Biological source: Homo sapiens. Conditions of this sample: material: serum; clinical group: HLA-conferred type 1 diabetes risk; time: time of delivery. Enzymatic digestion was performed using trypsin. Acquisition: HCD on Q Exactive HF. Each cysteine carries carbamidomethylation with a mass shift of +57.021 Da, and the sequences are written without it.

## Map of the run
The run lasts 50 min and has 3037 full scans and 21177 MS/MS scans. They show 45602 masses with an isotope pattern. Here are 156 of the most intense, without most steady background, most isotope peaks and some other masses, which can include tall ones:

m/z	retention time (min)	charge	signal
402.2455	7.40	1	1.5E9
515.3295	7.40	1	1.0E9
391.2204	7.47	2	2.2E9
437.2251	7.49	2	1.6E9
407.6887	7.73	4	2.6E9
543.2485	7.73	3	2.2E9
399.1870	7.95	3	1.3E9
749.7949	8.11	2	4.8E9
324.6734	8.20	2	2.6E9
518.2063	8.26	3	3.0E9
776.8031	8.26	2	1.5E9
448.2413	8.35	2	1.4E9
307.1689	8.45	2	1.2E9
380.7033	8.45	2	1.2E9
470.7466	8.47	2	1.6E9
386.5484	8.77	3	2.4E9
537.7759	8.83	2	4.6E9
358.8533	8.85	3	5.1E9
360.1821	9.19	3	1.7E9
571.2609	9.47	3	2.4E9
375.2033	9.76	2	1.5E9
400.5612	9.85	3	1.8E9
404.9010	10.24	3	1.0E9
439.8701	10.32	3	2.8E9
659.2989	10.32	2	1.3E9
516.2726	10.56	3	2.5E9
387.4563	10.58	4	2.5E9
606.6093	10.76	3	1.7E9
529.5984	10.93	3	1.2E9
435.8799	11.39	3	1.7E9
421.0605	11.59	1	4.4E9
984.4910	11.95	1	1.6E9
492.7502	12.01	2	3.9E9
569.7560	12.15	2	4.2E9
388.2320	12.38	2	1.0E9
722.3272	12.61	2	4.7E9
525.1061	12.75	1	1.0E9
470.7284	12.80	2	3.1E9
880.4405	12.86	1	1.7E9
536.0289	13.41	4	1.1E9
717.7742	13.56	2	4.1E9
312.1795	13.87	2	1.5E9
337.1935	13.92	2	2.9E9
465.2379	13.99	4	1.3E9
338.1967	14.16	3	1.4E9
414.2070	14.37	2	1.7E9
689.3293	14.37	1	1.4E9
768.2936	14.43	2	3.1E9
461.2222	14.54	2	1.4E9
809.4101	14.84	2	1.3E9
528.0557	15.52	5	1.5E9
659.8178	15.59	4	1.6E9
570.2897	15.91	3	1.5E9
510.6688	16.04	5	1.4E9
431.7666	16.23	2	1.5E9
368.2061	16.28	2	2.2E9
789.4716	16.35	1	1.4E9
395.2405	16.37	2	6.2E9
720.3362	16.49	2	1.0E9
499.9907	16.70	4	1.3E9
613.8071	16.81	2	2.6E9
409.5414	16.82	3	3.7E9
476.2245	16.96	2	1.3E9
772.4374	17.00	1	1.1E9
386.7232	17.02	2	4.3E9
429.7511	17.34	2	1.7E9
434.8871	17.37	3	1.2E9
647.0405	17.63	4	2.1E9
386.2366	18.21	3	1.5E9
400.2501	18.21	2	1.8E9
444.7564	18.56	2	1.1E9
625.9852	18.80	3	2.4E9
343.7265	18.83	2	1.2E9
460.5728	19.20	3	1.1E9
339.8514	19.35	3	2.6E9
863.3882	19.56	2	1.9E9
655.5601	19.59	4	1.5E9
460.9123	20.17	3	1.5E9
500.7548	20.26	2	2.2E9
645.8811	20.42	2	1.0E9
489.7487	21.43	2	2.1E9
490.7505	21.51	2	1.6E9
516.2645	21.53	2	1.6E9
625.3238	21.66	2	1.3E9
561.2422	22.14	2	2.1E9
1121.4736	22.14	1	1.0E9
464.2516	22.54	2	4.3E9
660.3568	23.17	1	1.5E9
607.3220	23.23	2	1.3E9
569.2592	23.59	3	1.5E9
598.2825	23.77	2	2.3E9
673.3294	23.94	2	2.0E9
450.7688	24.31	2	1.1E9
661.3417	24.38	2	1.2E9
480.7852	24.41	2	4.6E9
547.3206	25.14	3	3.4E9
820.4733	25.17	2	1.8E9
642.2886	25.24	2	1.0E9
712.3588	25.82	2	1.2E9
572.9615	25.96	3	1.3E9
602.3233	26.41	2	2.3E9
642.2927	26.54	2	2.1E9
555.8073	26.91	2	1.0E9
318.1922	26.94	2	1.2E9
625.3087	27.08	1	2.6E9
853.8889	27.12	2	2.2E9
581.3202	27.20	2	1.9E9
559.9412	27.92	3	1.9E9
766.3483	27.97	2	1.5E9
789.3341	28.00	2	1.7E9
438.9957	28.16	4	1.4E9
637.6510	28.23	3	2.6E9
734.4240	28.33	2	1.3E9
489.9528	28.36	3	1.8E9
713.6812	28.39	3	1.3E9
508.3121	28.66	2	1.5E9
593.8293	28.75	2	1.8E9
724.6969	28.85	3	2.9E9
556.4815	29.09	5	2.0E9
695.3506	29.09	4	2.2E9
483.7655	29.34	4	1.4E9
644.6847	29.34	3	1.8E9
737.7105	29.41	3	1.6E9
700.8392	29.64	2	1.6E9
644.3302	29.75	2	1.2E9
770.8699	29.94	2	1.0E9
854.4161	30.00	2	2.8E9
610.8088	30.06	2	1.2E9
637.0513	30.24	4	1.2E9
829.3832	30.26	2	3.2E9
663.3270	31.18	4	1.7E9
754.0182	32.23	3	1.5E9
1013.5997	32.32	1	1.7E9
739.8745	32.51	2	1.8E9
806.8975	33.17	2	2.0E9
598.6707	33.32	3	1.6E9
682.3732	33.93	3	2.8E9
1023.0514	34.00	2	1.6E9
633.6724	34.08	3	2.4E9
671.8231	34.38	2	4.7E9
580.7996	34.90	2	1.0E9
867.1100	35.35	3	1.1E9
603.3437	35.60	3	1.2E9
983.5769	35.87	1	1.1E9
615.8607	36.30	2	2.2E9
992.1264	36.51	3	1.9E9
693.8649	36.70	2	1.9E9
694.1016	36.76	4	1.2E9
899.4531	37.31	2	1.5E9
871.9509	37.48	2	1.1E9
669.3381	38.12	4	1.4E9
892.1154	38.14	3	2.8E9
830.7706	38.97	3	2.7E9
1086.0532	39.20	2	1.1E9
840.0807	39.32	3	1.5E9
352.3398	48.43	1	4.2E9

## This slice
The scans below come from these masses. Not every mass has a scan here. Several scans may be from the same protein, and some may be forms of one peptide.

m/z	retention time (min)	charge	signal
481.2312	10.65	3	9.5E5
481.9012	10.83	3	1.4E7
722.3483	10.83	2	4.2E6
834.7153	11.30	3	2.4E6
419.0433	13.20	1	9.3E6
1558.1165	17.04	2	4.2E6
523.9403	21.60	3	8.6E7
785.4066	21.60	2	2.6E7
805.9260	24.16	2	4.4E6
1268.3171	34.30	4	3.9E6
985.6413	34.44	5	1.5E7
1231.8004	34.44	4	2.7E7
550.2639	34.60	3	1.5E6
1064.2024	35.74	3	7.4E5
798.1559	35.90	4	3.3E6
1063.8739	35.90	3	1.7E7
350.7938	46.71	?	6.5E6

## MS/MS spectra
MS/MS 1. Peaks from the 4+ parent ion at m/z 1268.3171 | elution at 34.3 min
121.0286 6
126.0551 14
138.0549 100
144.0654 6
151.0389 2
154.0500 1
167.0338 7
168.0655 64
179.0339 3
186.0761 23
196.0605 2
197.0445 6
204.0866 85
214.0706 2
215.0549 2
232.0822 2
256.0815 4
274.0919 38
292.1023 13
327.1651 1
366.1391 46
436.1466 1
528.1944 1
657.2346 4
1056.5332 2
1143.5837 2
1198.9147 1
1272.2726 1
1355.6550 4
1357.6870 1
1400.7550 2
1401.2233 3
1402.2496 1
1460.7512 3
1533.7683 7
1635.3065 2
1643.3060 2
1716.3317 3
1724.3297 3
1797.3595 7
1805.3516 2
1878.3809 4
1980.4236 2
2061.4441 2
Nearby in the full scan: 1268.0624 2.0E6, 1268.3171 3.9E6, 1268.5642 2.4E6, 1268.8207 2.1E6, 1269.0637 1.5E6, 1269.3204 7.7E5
Peptide matches: no confident match

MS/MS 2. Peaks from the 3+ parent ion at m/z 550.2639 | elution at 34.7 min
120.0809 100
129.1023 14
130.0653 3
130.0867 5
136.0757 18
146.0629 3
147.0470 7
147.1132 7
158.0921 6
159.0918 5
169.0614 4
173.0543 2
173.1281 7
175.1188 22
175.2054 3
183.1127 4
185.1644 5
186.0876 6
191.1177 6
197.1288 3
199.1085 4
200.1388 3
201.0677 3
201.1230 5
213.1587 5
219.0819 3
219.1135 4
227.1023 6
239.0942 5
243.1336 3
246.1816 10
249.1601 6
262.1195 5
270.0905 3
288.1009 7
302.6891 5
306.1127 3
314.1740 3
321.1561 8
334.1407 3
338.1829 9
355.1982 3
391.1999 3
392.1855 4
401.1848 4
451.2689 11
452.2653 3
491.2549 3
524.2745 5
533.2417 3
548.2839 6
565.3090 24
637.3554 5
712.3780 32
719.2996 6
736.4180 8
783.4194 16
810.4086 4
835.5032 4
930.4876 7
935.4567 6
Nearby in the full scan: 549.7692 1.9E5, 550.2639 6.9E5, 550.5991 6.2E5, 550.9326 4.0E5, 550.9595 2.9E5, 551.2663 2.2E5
Peptide matches:
  MSSINADFAFNLYR - firm
What each peak is: 120.0809 (imm. F), 136.0757 (imm. Y), 158.0921 (y1-NH3), 173.1281 (SI-CO internal), 175.1188 (y1), 183.1127 (SI-H2O internal), 186.0876 (NA internal), 191.1177 (FA-CO internal), 201.0677 (b2-H2O), 201.1230 (SI internal), 219.0819 (b2), 219.1135 (FA internal), 262.1195 (FN internal), 288.1009 (b3-H2O), 306.1127 (b3), 321.1561 (y2-NH3), 334.1407 (ADF internal), 338.1829 (y2), 391.1999 (NLY internal), 401.1848 (b4-H2O), 451.2689 (y3), 533.2417 (b5), 548.2839 (y4-NH3), 565.3090 (y4), 712.3780 (y5), 719.2996 (b7), 783.4194 (y6), 930.4876 (y7)

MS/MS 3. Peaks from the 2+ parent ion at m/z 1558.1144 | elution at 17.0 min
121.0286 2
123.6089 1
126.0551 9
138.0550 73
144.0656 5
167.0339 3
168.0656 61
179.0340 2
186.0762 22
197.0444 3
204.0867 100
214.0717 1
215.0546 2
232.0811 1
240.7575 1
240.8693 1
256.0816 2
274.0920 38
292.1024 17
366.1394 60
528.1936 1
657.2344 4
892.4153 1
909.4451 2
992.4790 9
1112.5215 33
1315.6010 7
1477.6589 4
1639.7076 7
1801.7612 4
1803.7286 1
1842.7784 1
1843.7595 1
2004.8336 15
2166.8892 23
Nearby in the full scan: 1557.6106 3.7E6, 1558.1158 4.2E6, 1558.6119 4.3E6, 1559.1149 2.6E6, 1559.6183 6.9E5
Peptide matches: no reliable match

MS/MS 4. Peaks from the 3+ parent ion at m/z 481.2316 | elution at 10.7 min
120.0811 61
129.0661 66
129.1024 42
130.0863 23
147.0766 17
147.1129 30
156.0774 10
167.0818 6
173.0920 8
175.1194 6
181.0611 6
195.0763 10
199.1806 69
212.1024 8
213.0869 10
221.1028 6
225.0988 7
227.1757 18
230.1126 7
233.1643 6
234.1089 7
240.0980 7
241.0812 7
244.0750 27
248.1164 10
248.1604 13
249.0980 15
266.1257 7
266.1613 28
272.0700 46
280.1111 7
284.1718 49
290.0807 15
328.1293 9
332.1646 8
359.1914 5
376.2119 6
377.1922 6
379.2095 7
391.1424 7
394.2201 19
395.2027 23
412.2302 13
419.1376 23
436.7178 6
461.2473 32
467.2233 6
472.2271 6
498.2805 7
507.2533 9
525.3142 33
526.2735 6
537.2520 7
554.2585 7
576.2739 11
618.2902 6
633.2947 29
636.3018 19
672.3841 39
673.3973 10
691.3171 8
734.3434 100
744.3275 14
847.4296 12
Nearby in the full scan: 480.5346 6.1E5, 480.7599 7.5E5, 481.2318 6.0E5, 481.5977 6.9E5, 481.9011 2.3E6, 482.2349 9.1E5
Peptide matches:
  QEINSHVE[-18.0106]M[+15.9949]QTK - tentative
  QE[-18.0106]INSH[+15.9949]VEMQTK - speculative
  QEINS[-18.0106]HVEM[+15.9949]QTK - speculative
The fragments leave the site open.
What each peak is under the best match: 129.1024 (y1-H2O), 130.0863 (y1-NH3), 147.1129 (y1), 230.1126 (a2), 240.0980 (b2-H2O), 241.0812 (b2-NH3), 248.1604 (y2), 359.1914 (y3-NH3), 376.2119 (y3), 467.2233 (b4-H2O), 554.2585 (b5-H2O), 691.3171 (b6-H2O)

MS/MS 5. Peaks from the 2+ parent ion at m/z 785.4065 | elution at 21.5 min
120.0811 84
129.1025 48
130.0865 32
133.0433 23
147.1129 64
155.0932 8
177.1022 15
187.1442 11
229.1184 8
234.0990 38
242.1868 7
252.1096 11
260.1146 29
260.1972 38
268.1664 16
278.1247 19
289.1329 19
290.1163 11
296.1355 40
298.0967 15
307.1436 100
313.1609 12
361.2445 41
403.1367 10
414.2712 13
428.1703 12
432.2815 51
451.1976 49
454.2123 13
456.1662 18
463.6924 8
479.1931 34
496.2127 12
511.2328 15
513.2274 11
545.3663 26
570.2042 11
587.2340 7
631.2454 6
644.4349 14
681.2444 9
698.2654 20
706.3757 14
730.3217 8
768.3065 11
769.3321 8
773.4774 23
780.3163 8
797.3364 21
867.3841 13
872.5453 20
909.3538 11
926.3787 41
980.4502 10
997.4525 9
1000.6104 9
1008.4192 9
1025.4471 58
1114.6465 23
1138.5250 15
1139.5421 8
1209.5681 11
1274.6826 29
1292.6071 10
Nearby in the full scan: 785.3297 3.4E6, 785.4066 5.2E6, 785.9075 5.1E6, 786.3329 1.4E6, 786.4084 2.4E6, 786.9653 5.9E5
Peptide matches:
  GTHCNQVEVIATLK - firm
What each peak is: 129.1025 (y1-H2O), 130.0865 (y1-NH3), 133.0433 (imm. C(cam)), 147.1129 (y1), 229.1184 (VE internal), 242.1868 (y2-H2O), 260.1972 (y2), 278.1247 (b3-H2O), 296.1355 (b3), 298.0967 (HC internal), 361.2445 (y3), 403.1367 (CNQ internal), 414.2712 (y4-H2O), 428.1703 (a4), 432.2815 (y4), 456.1662 (b4), 463.6924 (b8^2+), 513.2274 (b9^2+), 545.3663 (y5), 570.2042 (b5), 644.4349 (y6), 681.2444 (b6-NH3), 698.2654 (b6), 706.3757 (y12^2+), 773.4774 (y7), 780.3163 (b7-NH3), 797.3364 (b7), 872.5453 (y8), 909.3538 (b8-NH3), 926.3787 (b8), 997.4525 (a9), 1000.6104 (y9), 1008.4192 (b9-NH3), 1025.4471 (b9), 1114.6465 (y10), 1138.5250 (b10), 1209.5681 (b11), 1274.6826 (y11), 1292.6071 (b12-H2O)

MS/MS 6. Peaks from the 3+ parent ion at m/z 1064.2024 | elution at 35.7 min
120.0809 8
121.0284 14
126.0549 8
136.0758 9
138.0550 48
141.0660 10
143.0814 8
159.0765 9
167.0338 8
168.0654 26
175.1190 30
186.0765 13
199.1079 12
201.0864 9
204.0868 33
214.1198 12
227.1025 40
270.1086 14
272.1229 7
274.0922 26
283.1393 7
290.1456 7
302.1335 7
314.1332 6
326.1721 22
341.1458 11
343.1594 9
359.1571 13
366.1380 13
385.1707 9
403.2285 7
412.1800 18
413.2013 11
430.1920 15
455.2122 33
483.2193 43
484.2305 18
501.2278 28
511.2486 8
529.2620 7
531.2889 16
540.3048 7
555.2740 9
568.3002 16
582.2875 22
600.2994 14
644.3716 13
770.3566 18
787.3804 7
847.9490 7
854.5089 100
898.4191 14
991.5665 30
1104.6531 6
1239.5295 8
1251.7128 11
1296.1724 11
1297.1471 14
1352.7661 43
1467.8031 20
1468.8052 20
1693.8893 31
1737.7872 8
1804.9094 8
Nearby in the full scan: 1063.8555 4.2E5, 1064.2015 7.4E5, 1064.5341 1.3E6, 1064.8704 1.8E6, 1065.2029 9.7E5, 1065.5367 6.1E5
Peptide matches:
  GTEAAAVPEVELSDQPEN[+0.9840]TFLHPIIQIDR - firm
What each peak is: 120.0809 (imm. F), 141.0660 (b2-H2O), 143.0814 (AA internal), 159.0765 (b2), 175.1190 (y1), 199.1079 (PE-CO internal), 201.0864 (EA internal), 214.1198 (AAA internal), 227.1025 (PE internal), 270.1086 (b3-H2O), 272.1229 (EAA internal), 290.1456 (y2), 302.1335 (TEA internal), 326.1721 (VPE internal), 341.1458 (b4-H2O), 343.1594 (EAAA internal), 359.1571 (b4), 403.2285 (y3), 412.1800 (b5-H2O), 430.1920 (b5), 455.2122 (PEVE internal), 483.2193 (b6-H2O), 501.2278 (b6), 531.2889 (y4), 568.3002 (PEVEL internal), 582.2875 (b7-H2O), 600.2994 (b7), 644.3716 (y5), 854.5089 (y7), 991.5665 (y8), 1104.6531 (y9), 1251.7128 (y10), 1352.7661 (y11), 1467.8031 (y12), 1468.8052 (y12 M+1), 1693.8893 (y14), 1804.9094 (y15-NH3)

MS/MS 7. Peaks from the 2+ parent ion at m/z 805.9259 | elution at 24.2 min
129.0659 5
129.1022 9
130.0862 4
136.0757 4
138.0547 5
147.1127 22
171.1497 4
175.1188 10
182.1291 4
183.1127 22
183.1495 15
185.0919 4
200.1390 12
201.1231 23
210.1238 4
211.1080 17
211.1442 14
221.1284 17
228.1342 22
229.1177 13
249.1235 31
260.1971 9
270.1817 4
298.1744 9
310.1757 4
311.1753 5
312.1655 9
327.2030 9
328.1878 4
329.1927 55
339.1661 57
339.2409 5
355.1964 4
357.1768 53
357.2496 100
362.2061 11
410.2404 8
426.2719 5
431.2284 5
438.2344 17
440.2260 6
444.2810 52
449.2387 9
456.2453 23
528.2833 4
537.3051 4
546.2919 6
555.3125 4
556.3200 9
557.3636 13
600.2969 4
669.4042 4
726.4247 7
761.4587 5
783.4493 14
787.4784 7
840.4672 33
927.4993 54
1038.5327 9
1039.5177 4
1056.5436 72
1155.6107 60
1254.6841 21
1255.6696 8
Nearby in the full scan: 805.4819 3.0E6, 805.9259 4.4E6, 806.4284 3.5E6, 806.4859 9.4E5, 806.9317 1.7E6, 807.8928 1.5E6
Peptide matches: unknown

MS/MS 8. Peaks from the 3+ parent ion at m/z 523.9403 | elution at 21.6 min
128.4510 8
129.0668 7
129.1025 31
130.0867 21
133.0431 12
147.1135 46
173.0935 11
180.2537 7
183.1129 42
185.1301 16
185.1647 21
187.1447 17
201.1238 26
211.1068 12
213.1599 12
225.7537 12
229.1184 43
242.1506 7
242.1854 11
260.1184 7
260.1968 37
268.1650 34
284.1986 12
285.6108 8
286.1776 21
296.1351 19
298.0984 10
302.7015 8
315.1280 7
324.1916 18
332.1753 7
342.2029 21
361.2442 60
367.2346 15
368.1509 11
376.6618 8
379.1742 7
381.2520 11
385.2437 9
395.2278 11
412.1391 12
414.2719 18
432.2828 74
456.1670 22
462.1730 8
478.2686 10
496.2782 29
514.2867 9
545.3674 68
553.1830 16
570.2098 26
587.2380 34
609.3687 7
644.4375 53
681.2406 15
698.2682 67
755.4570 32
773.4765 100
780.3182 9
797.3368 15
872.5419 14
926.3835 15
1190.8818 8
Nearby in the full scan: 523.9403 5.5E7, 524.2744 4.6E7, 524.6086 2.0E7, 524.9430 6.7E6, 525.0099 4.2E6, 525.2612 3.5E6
Same neutral mass as scan 5, at another charge and at about the same time. The peaks in common include that scan's y1, y2, y3, y4, y5, y6, y7 and y8.
Peptide matches:
  GTHCNQVEVIATLK - firm
What each peak is: 129.1025 (y1-H2O), 130.0867 (y1-NH3), 133.0431 (imm. C(cam)), 147.1135 (y1), 173.0935 (AT internal), 185.1301 (IA internal), 185.1647 (VI-CO internal), 201.1238 (VE-CO internal), 211.1068 (VE-H2O internal), 213.1599 (VI internal), 229.1184 (VE internal), 242.1854 (y2-H2O), 260.1968 (y2), 268.1650 (IAT-H2O internal), 284.1986 (VIA internal), 285.6108 (b5^2+), 286.1776 (IAT internal), 296.1351 (b3), 298.0984 (HC internal), 324.1916 (EVI-H2O internal), 342.2029 (EVI internal), 361.2442 (y3), 385.2437 (VIAT internal), 412.1391 (HCN internal), 414.2719 (y4-H2O), 432.2828 (y4), 456.1670 (b4), 545.3674 (y5), 553.1830 (b5-NH3), 570.2098 (b5), 644.4375 (y6), 681.2406 (b6-NH3), 698.2682 (b6), 773.4765 (y7), 780.3182 (b7-NH3), 797.3368 (b7), 872.5419 (y8), 926.3835 (b8)

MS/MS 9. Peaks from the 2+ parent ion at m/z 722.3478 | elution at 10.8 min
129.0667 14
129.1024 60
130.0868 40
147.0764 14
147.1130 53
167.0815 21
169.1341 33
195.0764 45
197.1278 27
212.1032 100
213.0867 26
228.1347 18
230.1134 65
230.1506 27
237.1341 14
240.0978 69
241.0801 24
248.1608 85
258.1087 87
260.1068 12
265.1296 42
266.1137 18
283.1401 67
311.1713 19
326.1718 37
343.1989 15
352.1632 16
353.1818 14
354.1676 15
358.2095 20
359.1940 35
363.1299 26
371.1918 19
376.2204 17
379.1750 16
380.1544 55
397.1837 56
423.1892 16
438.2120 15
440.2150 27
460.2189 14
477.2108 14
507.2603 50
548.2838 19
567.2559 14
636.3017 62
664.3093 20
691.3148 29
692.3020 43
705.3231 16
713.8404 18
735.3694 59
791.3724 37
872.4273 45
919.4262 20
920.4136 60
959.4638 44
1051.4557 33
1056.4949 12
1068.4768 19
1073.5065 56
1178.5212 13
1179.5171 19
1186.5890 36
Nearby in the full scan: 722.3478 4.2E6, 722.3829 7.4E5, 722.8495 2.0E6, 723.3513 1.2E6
Peptide matches:
  QEINSHVEMQTK - firm
What each peak is: 129.1024 (y1-H2O), 130.0868 (y1-NH3), 147.1130 (y1), 228.1347 (IN internal), 230.1134 (a2), 230.1506 (y2-H2O), 237.1341 (HV internal), 240.0978 (b2-H2O), 241.0801 (b2-NH3), 248.1608 (y2), 258.1087 (b2), 260.1068 (MQ internal), 343.1989 (a3), 353.1818 (b3-H2O), 354.1676 (b3-NH3), 358.2095 (y3-H2O), 359.1940 (y3-NH3), 371.1918 (b3), 376.2204 (y3), 438.2120 (NSHV internal), 460.2189 (b8-H2O^2+), 507.2603 (y4), 636.3017 (y5), 691.3148 (b6-H2O), 692.3020 (b6-NH3), 713.8404 (prec-NH3^2+), 735.3694 (y6), 791.3724 (b7-NH3), 872.4273 (y7), 919.4262 (b8-H2O), 920.4136 (b8-NH3), 959.4638 (y8), 1051.4557 (b9-NH3), 1068.4768 (b9), 1073.5065 (y9), 1178.5212 (b10-H2O), 1179.5171 (b10-NH3), 1186.5890 (y10)

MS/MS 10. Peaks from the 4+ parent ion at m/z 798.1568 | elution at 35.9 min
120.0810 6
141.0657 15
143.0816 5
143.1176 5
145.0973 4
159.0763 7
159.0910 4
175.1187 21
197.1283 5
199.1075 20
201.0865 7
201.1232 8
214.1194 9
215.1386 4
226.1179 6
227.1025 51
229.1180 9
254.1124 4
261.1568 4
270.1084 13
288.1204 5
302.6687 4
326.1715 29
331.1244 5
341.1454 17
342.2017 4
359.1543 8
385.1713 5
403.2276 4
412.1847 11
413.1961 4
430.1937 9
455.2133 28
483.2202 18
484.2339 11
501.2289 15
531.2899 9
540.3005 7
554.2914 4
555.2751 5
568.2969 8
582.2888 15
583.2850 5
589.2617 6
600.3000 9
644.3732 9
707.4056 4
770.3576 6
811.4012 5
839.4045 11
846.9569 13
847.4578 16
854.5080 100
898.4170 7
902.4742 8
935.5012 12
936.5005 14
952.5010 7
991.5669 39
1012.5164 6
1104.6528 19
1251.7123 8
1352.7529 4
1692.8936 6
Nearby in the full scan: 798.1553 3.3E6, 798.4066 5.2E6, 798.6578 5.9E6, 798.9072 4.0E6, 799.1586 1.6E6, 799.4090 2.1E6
Compared with scan 6, the neutral mass is about 0.99 Da lighter. Recurring here: that scan's y3, y4, y5, y7, y8, y9, y10 and y11. Moved by the same mass: scan 6's y14 to 1692.8936.
Peptide matches:
  GTEAAAVPEVELSDQPENTFLHPIIQIDR - firm
What each peak is: 120.0810 (imm. F), 141.0657 (b2-H2O), 143.0816 (AA internal), 159.0763 (b2), 175.1187 (y1), 197.1283 (VP internal), 199.1075 (PE-CO internal), 201.0865 (EA internal), 201.1232 (LS internal), 214.1194 (AAA internal), 226.1179 (QP internal), 227.1025 (PE internal), 229.1180 (EV internal), 270.1084 (b3-H2O), 288.1204 (b3), 326.1715 (VPE internal), 331.1244 (SDQ internal), 341.1454 (b4-H2O), 342.2017 (VEL internal), 359.1543 (b4), 403.2276 (y3), 412.1847 (b5-H2O), 430.1937 (b5), 455.2133 (PEVE internal), 483.2202 (b6-H2O), 501.2289 (b6), 531.2899 (y4), 568.2969 (PEVEL internal), 582.2888 (b7-H2O), 589.2617 (PENTF internal), 600.3000 (b7), 644.3732 (y5), 846.9569 (y14^2+), 847.4578 (y14^2+ M+1), 854.5080 (y7), 902.4742 (y15-NH3^2+), 991.5669 (y8), 1104.6528 (y9), 1251.7123 (y10), 1352.7529 (y11), 1692.8936 (y14)

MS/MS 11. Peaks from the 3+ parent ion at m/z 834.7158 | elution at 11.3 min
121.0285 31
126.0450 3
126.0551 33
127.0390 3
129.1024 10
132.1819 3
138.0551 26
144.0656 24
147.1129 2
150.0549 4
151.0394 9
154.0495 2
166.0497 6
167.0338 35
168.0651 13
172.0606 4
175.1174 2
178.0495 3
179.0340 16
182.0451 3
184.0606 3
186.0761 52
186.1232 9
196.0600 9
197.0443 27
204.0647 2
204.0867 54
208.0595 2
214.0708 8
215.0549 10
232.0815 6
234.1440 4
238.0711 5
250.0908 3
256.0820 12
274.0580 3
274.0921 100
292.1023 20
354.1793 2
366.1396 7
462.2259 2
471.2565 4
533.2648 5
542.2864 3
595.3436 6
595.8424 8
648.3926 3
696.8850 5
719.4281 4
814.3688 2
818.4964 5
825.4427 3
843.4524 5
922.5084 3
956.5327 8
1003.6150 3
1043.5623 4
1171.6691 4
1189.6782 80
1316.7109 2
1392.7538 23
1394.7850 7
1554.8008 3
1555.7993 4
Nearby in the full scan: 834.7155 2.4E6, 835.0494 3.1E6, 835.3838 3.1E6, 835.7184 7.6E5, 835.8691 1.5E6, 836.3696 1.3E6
Peptide matches:
  GEGKVATTVISK with O-linked sugar of composition HexNAc2Hex2NeuAc2 (+1312.455 Da); the site is not settled - good
What each peak is: 129.1024 (y1-H2O), 138.0551 (HexNAc fragment), 144.0656 (HexNAc fragment), 147.1129 (y1), 168.0651 (HexNAc-2H2O), 186.0761 (HexNAc-H2O), 186.1232 (GK internal), 204.0867 (HexNAc), 234.1440 (y2), 274.0921 (NeuAc-H2O), 292.1023 (NeuAc), 354.1793 (b4-H2O), 366.1396 (HexHexNAc), 471.2565 (b5), 542.2864 (b6), 595.3436 (Y0^2+), 595.8424 (Y0^2+ M+1), 648.3926 (y6), 696.8850 (Y1^2+), 719.4281 (y7), 818.4964 (y8), 825.4427 (b9-H2O), 843.4524 (b9), 956.5327 (b10), 1003.6150 (y10), 1043.5623 (b11), 1189.6782 (Y0), 1392.7538 (Y1)

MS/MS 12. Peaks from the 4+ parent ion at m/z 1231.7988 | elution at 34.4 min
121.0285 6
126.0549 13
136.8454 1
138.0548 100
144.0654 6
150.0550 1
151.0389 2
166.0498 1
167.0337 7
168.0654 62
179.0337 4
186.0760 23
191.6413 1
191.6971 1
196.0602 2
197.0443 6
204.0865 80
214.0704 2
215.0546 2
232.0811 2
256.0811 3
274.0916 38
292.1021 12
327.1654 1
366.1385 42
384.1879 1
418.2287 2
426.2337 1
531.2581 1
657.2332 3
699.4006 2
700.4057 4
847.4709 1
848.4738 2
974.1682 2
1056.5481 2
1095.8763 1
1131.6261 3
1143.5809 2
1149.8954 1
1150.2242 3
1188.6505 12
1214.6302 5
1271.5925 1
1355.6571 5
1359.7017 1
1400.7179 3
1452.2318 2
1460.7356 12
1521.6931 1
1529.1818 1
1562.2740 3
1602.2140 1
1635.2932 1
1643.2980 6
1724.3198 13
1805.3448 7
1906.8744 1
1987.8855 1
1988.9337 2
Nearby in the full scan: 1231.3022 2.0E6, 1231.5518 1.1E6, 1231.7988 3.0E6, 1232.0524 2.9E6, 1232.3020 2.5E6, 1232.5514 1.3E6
Peptide matches: no reliable match

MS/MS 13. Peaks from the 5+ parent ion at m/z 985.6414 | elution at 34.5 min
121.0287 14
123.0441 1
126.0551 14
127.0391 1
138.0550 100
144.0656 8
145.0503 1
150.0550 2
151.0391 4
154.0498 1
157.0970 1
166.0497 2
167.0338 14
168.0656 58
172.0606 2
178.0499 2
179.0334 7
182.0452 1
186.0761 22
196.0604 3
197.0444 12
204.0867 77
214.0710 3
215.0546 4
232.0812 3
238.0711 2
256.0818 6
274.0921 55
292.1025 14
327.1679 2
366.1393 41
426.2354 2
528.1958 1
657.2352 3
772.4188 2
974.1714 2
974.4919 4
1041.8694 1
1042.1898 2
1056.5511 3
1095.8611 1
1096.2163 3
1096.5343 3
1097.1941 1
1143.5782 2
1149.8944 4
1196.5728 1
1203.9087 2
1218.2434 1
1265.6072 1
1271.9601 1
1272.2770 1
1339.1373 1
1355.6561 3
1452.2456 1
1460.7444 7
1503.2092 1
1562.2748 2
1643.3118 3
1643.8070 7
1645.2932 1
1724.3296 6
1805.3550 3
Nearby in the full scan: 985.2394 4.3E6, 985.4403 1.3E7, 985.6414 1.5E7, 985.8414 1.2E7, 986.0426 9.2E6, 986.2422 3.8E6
Peptide matches:
  GVTSVSQIFHSPDLAIRDTFVN[+2204.7724]ASR at M+2 - good
What each peak is: 138.0550 (HexNAc fragment), 144.0656 (HexNAc fragment), 157.0970 (b2), 168.0656 (HexNAc-2H2O), 186.0761 (HexNAc-H2O), 204.0867 (HexNAc), 274.0921 (NeuAc-H2O), 292.1025 (NeuAc), 327.1679 (b4-H2O), 366.1393 (HexHexNAc), 426.2354 (b5-H2O), 528.1958 (Hex2HexNAc), 657.2352 (HexHexNAcNeuAc), 772.4188 (b8), 974.1714 (Y1^3+), 1056.5511 (b10), 1143.5782 (b11), 1149.8944 (Y4^3+), 1203.9087 (Y5^3+), 1355.6561 (b13), 1460.7444 (y13-NH3), 1562.2748 (Y2^2+), 1643.3118 (Y3^2+), 1643.8070 (Y3^2+ M+1), 1724.3296 (Y4^2+), 1805.3550 (Y5^2+)

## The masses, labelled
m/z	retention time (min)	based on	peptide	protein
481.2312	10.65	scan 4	QEINSHVE[-18.0106]M[+15.9949]QTK (site uncertain)	SERPINA7
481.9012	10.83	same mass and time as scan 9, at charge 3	QEINSHVEMQTK	SERPINA7
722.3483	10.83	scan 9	QEINSHVEMQTK	SERPINA7
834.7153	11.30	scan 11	GEGKVATTVISK with O-linked sugar of composition HexNAc2Hex2NeuAc2 (+1312.455 Da); the site is not settled	SERPING1
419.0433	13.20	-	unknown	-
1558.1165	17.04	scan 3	unknown	-
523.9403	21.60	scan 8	GTHCNQVEVIATLK	PPBP
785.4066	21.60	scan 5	GTHCNQVEVIATLK	PPBP
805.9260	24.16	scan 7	unknown	-
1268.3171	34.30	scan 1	unknown	-
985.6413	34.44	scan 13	GVTSVSQIFHSPDLAIRDTFVN[+2204.7724]ASR at M+2	SERPING1
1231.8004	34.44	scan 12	unknown	-
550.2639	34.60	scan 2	MSSINADFAFNLYR	SERPINA7
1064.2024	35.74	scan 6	GTEAAAVPEVELSDQPEN[+0.9840]TFLHPIIQIDR	SERPINA7
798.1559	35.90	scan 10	GTEAAAVPEVELSDQPENTFLHPIIQIDR	SERPINA7
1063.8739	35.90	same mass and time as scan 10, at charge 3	GTEAAAVPEVELSDQPENTFLHPIIQIDR	SERPINA7
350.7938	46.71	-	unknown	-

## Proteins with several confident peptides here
- Scans 2, 4, 6, 9 and 10: 3 peptides of Thyroxine-binding globulin (SERPINA7, P05543). These scans cover residues 42-55, 171-182 and 361-389 of its 415 residues.
- Scans 11 and 13: 2 peptides of Plasma protease C1 inhibitor (SERPING1, P05155). These scans cover residues 41-52 and 217-241 of its 500 residues.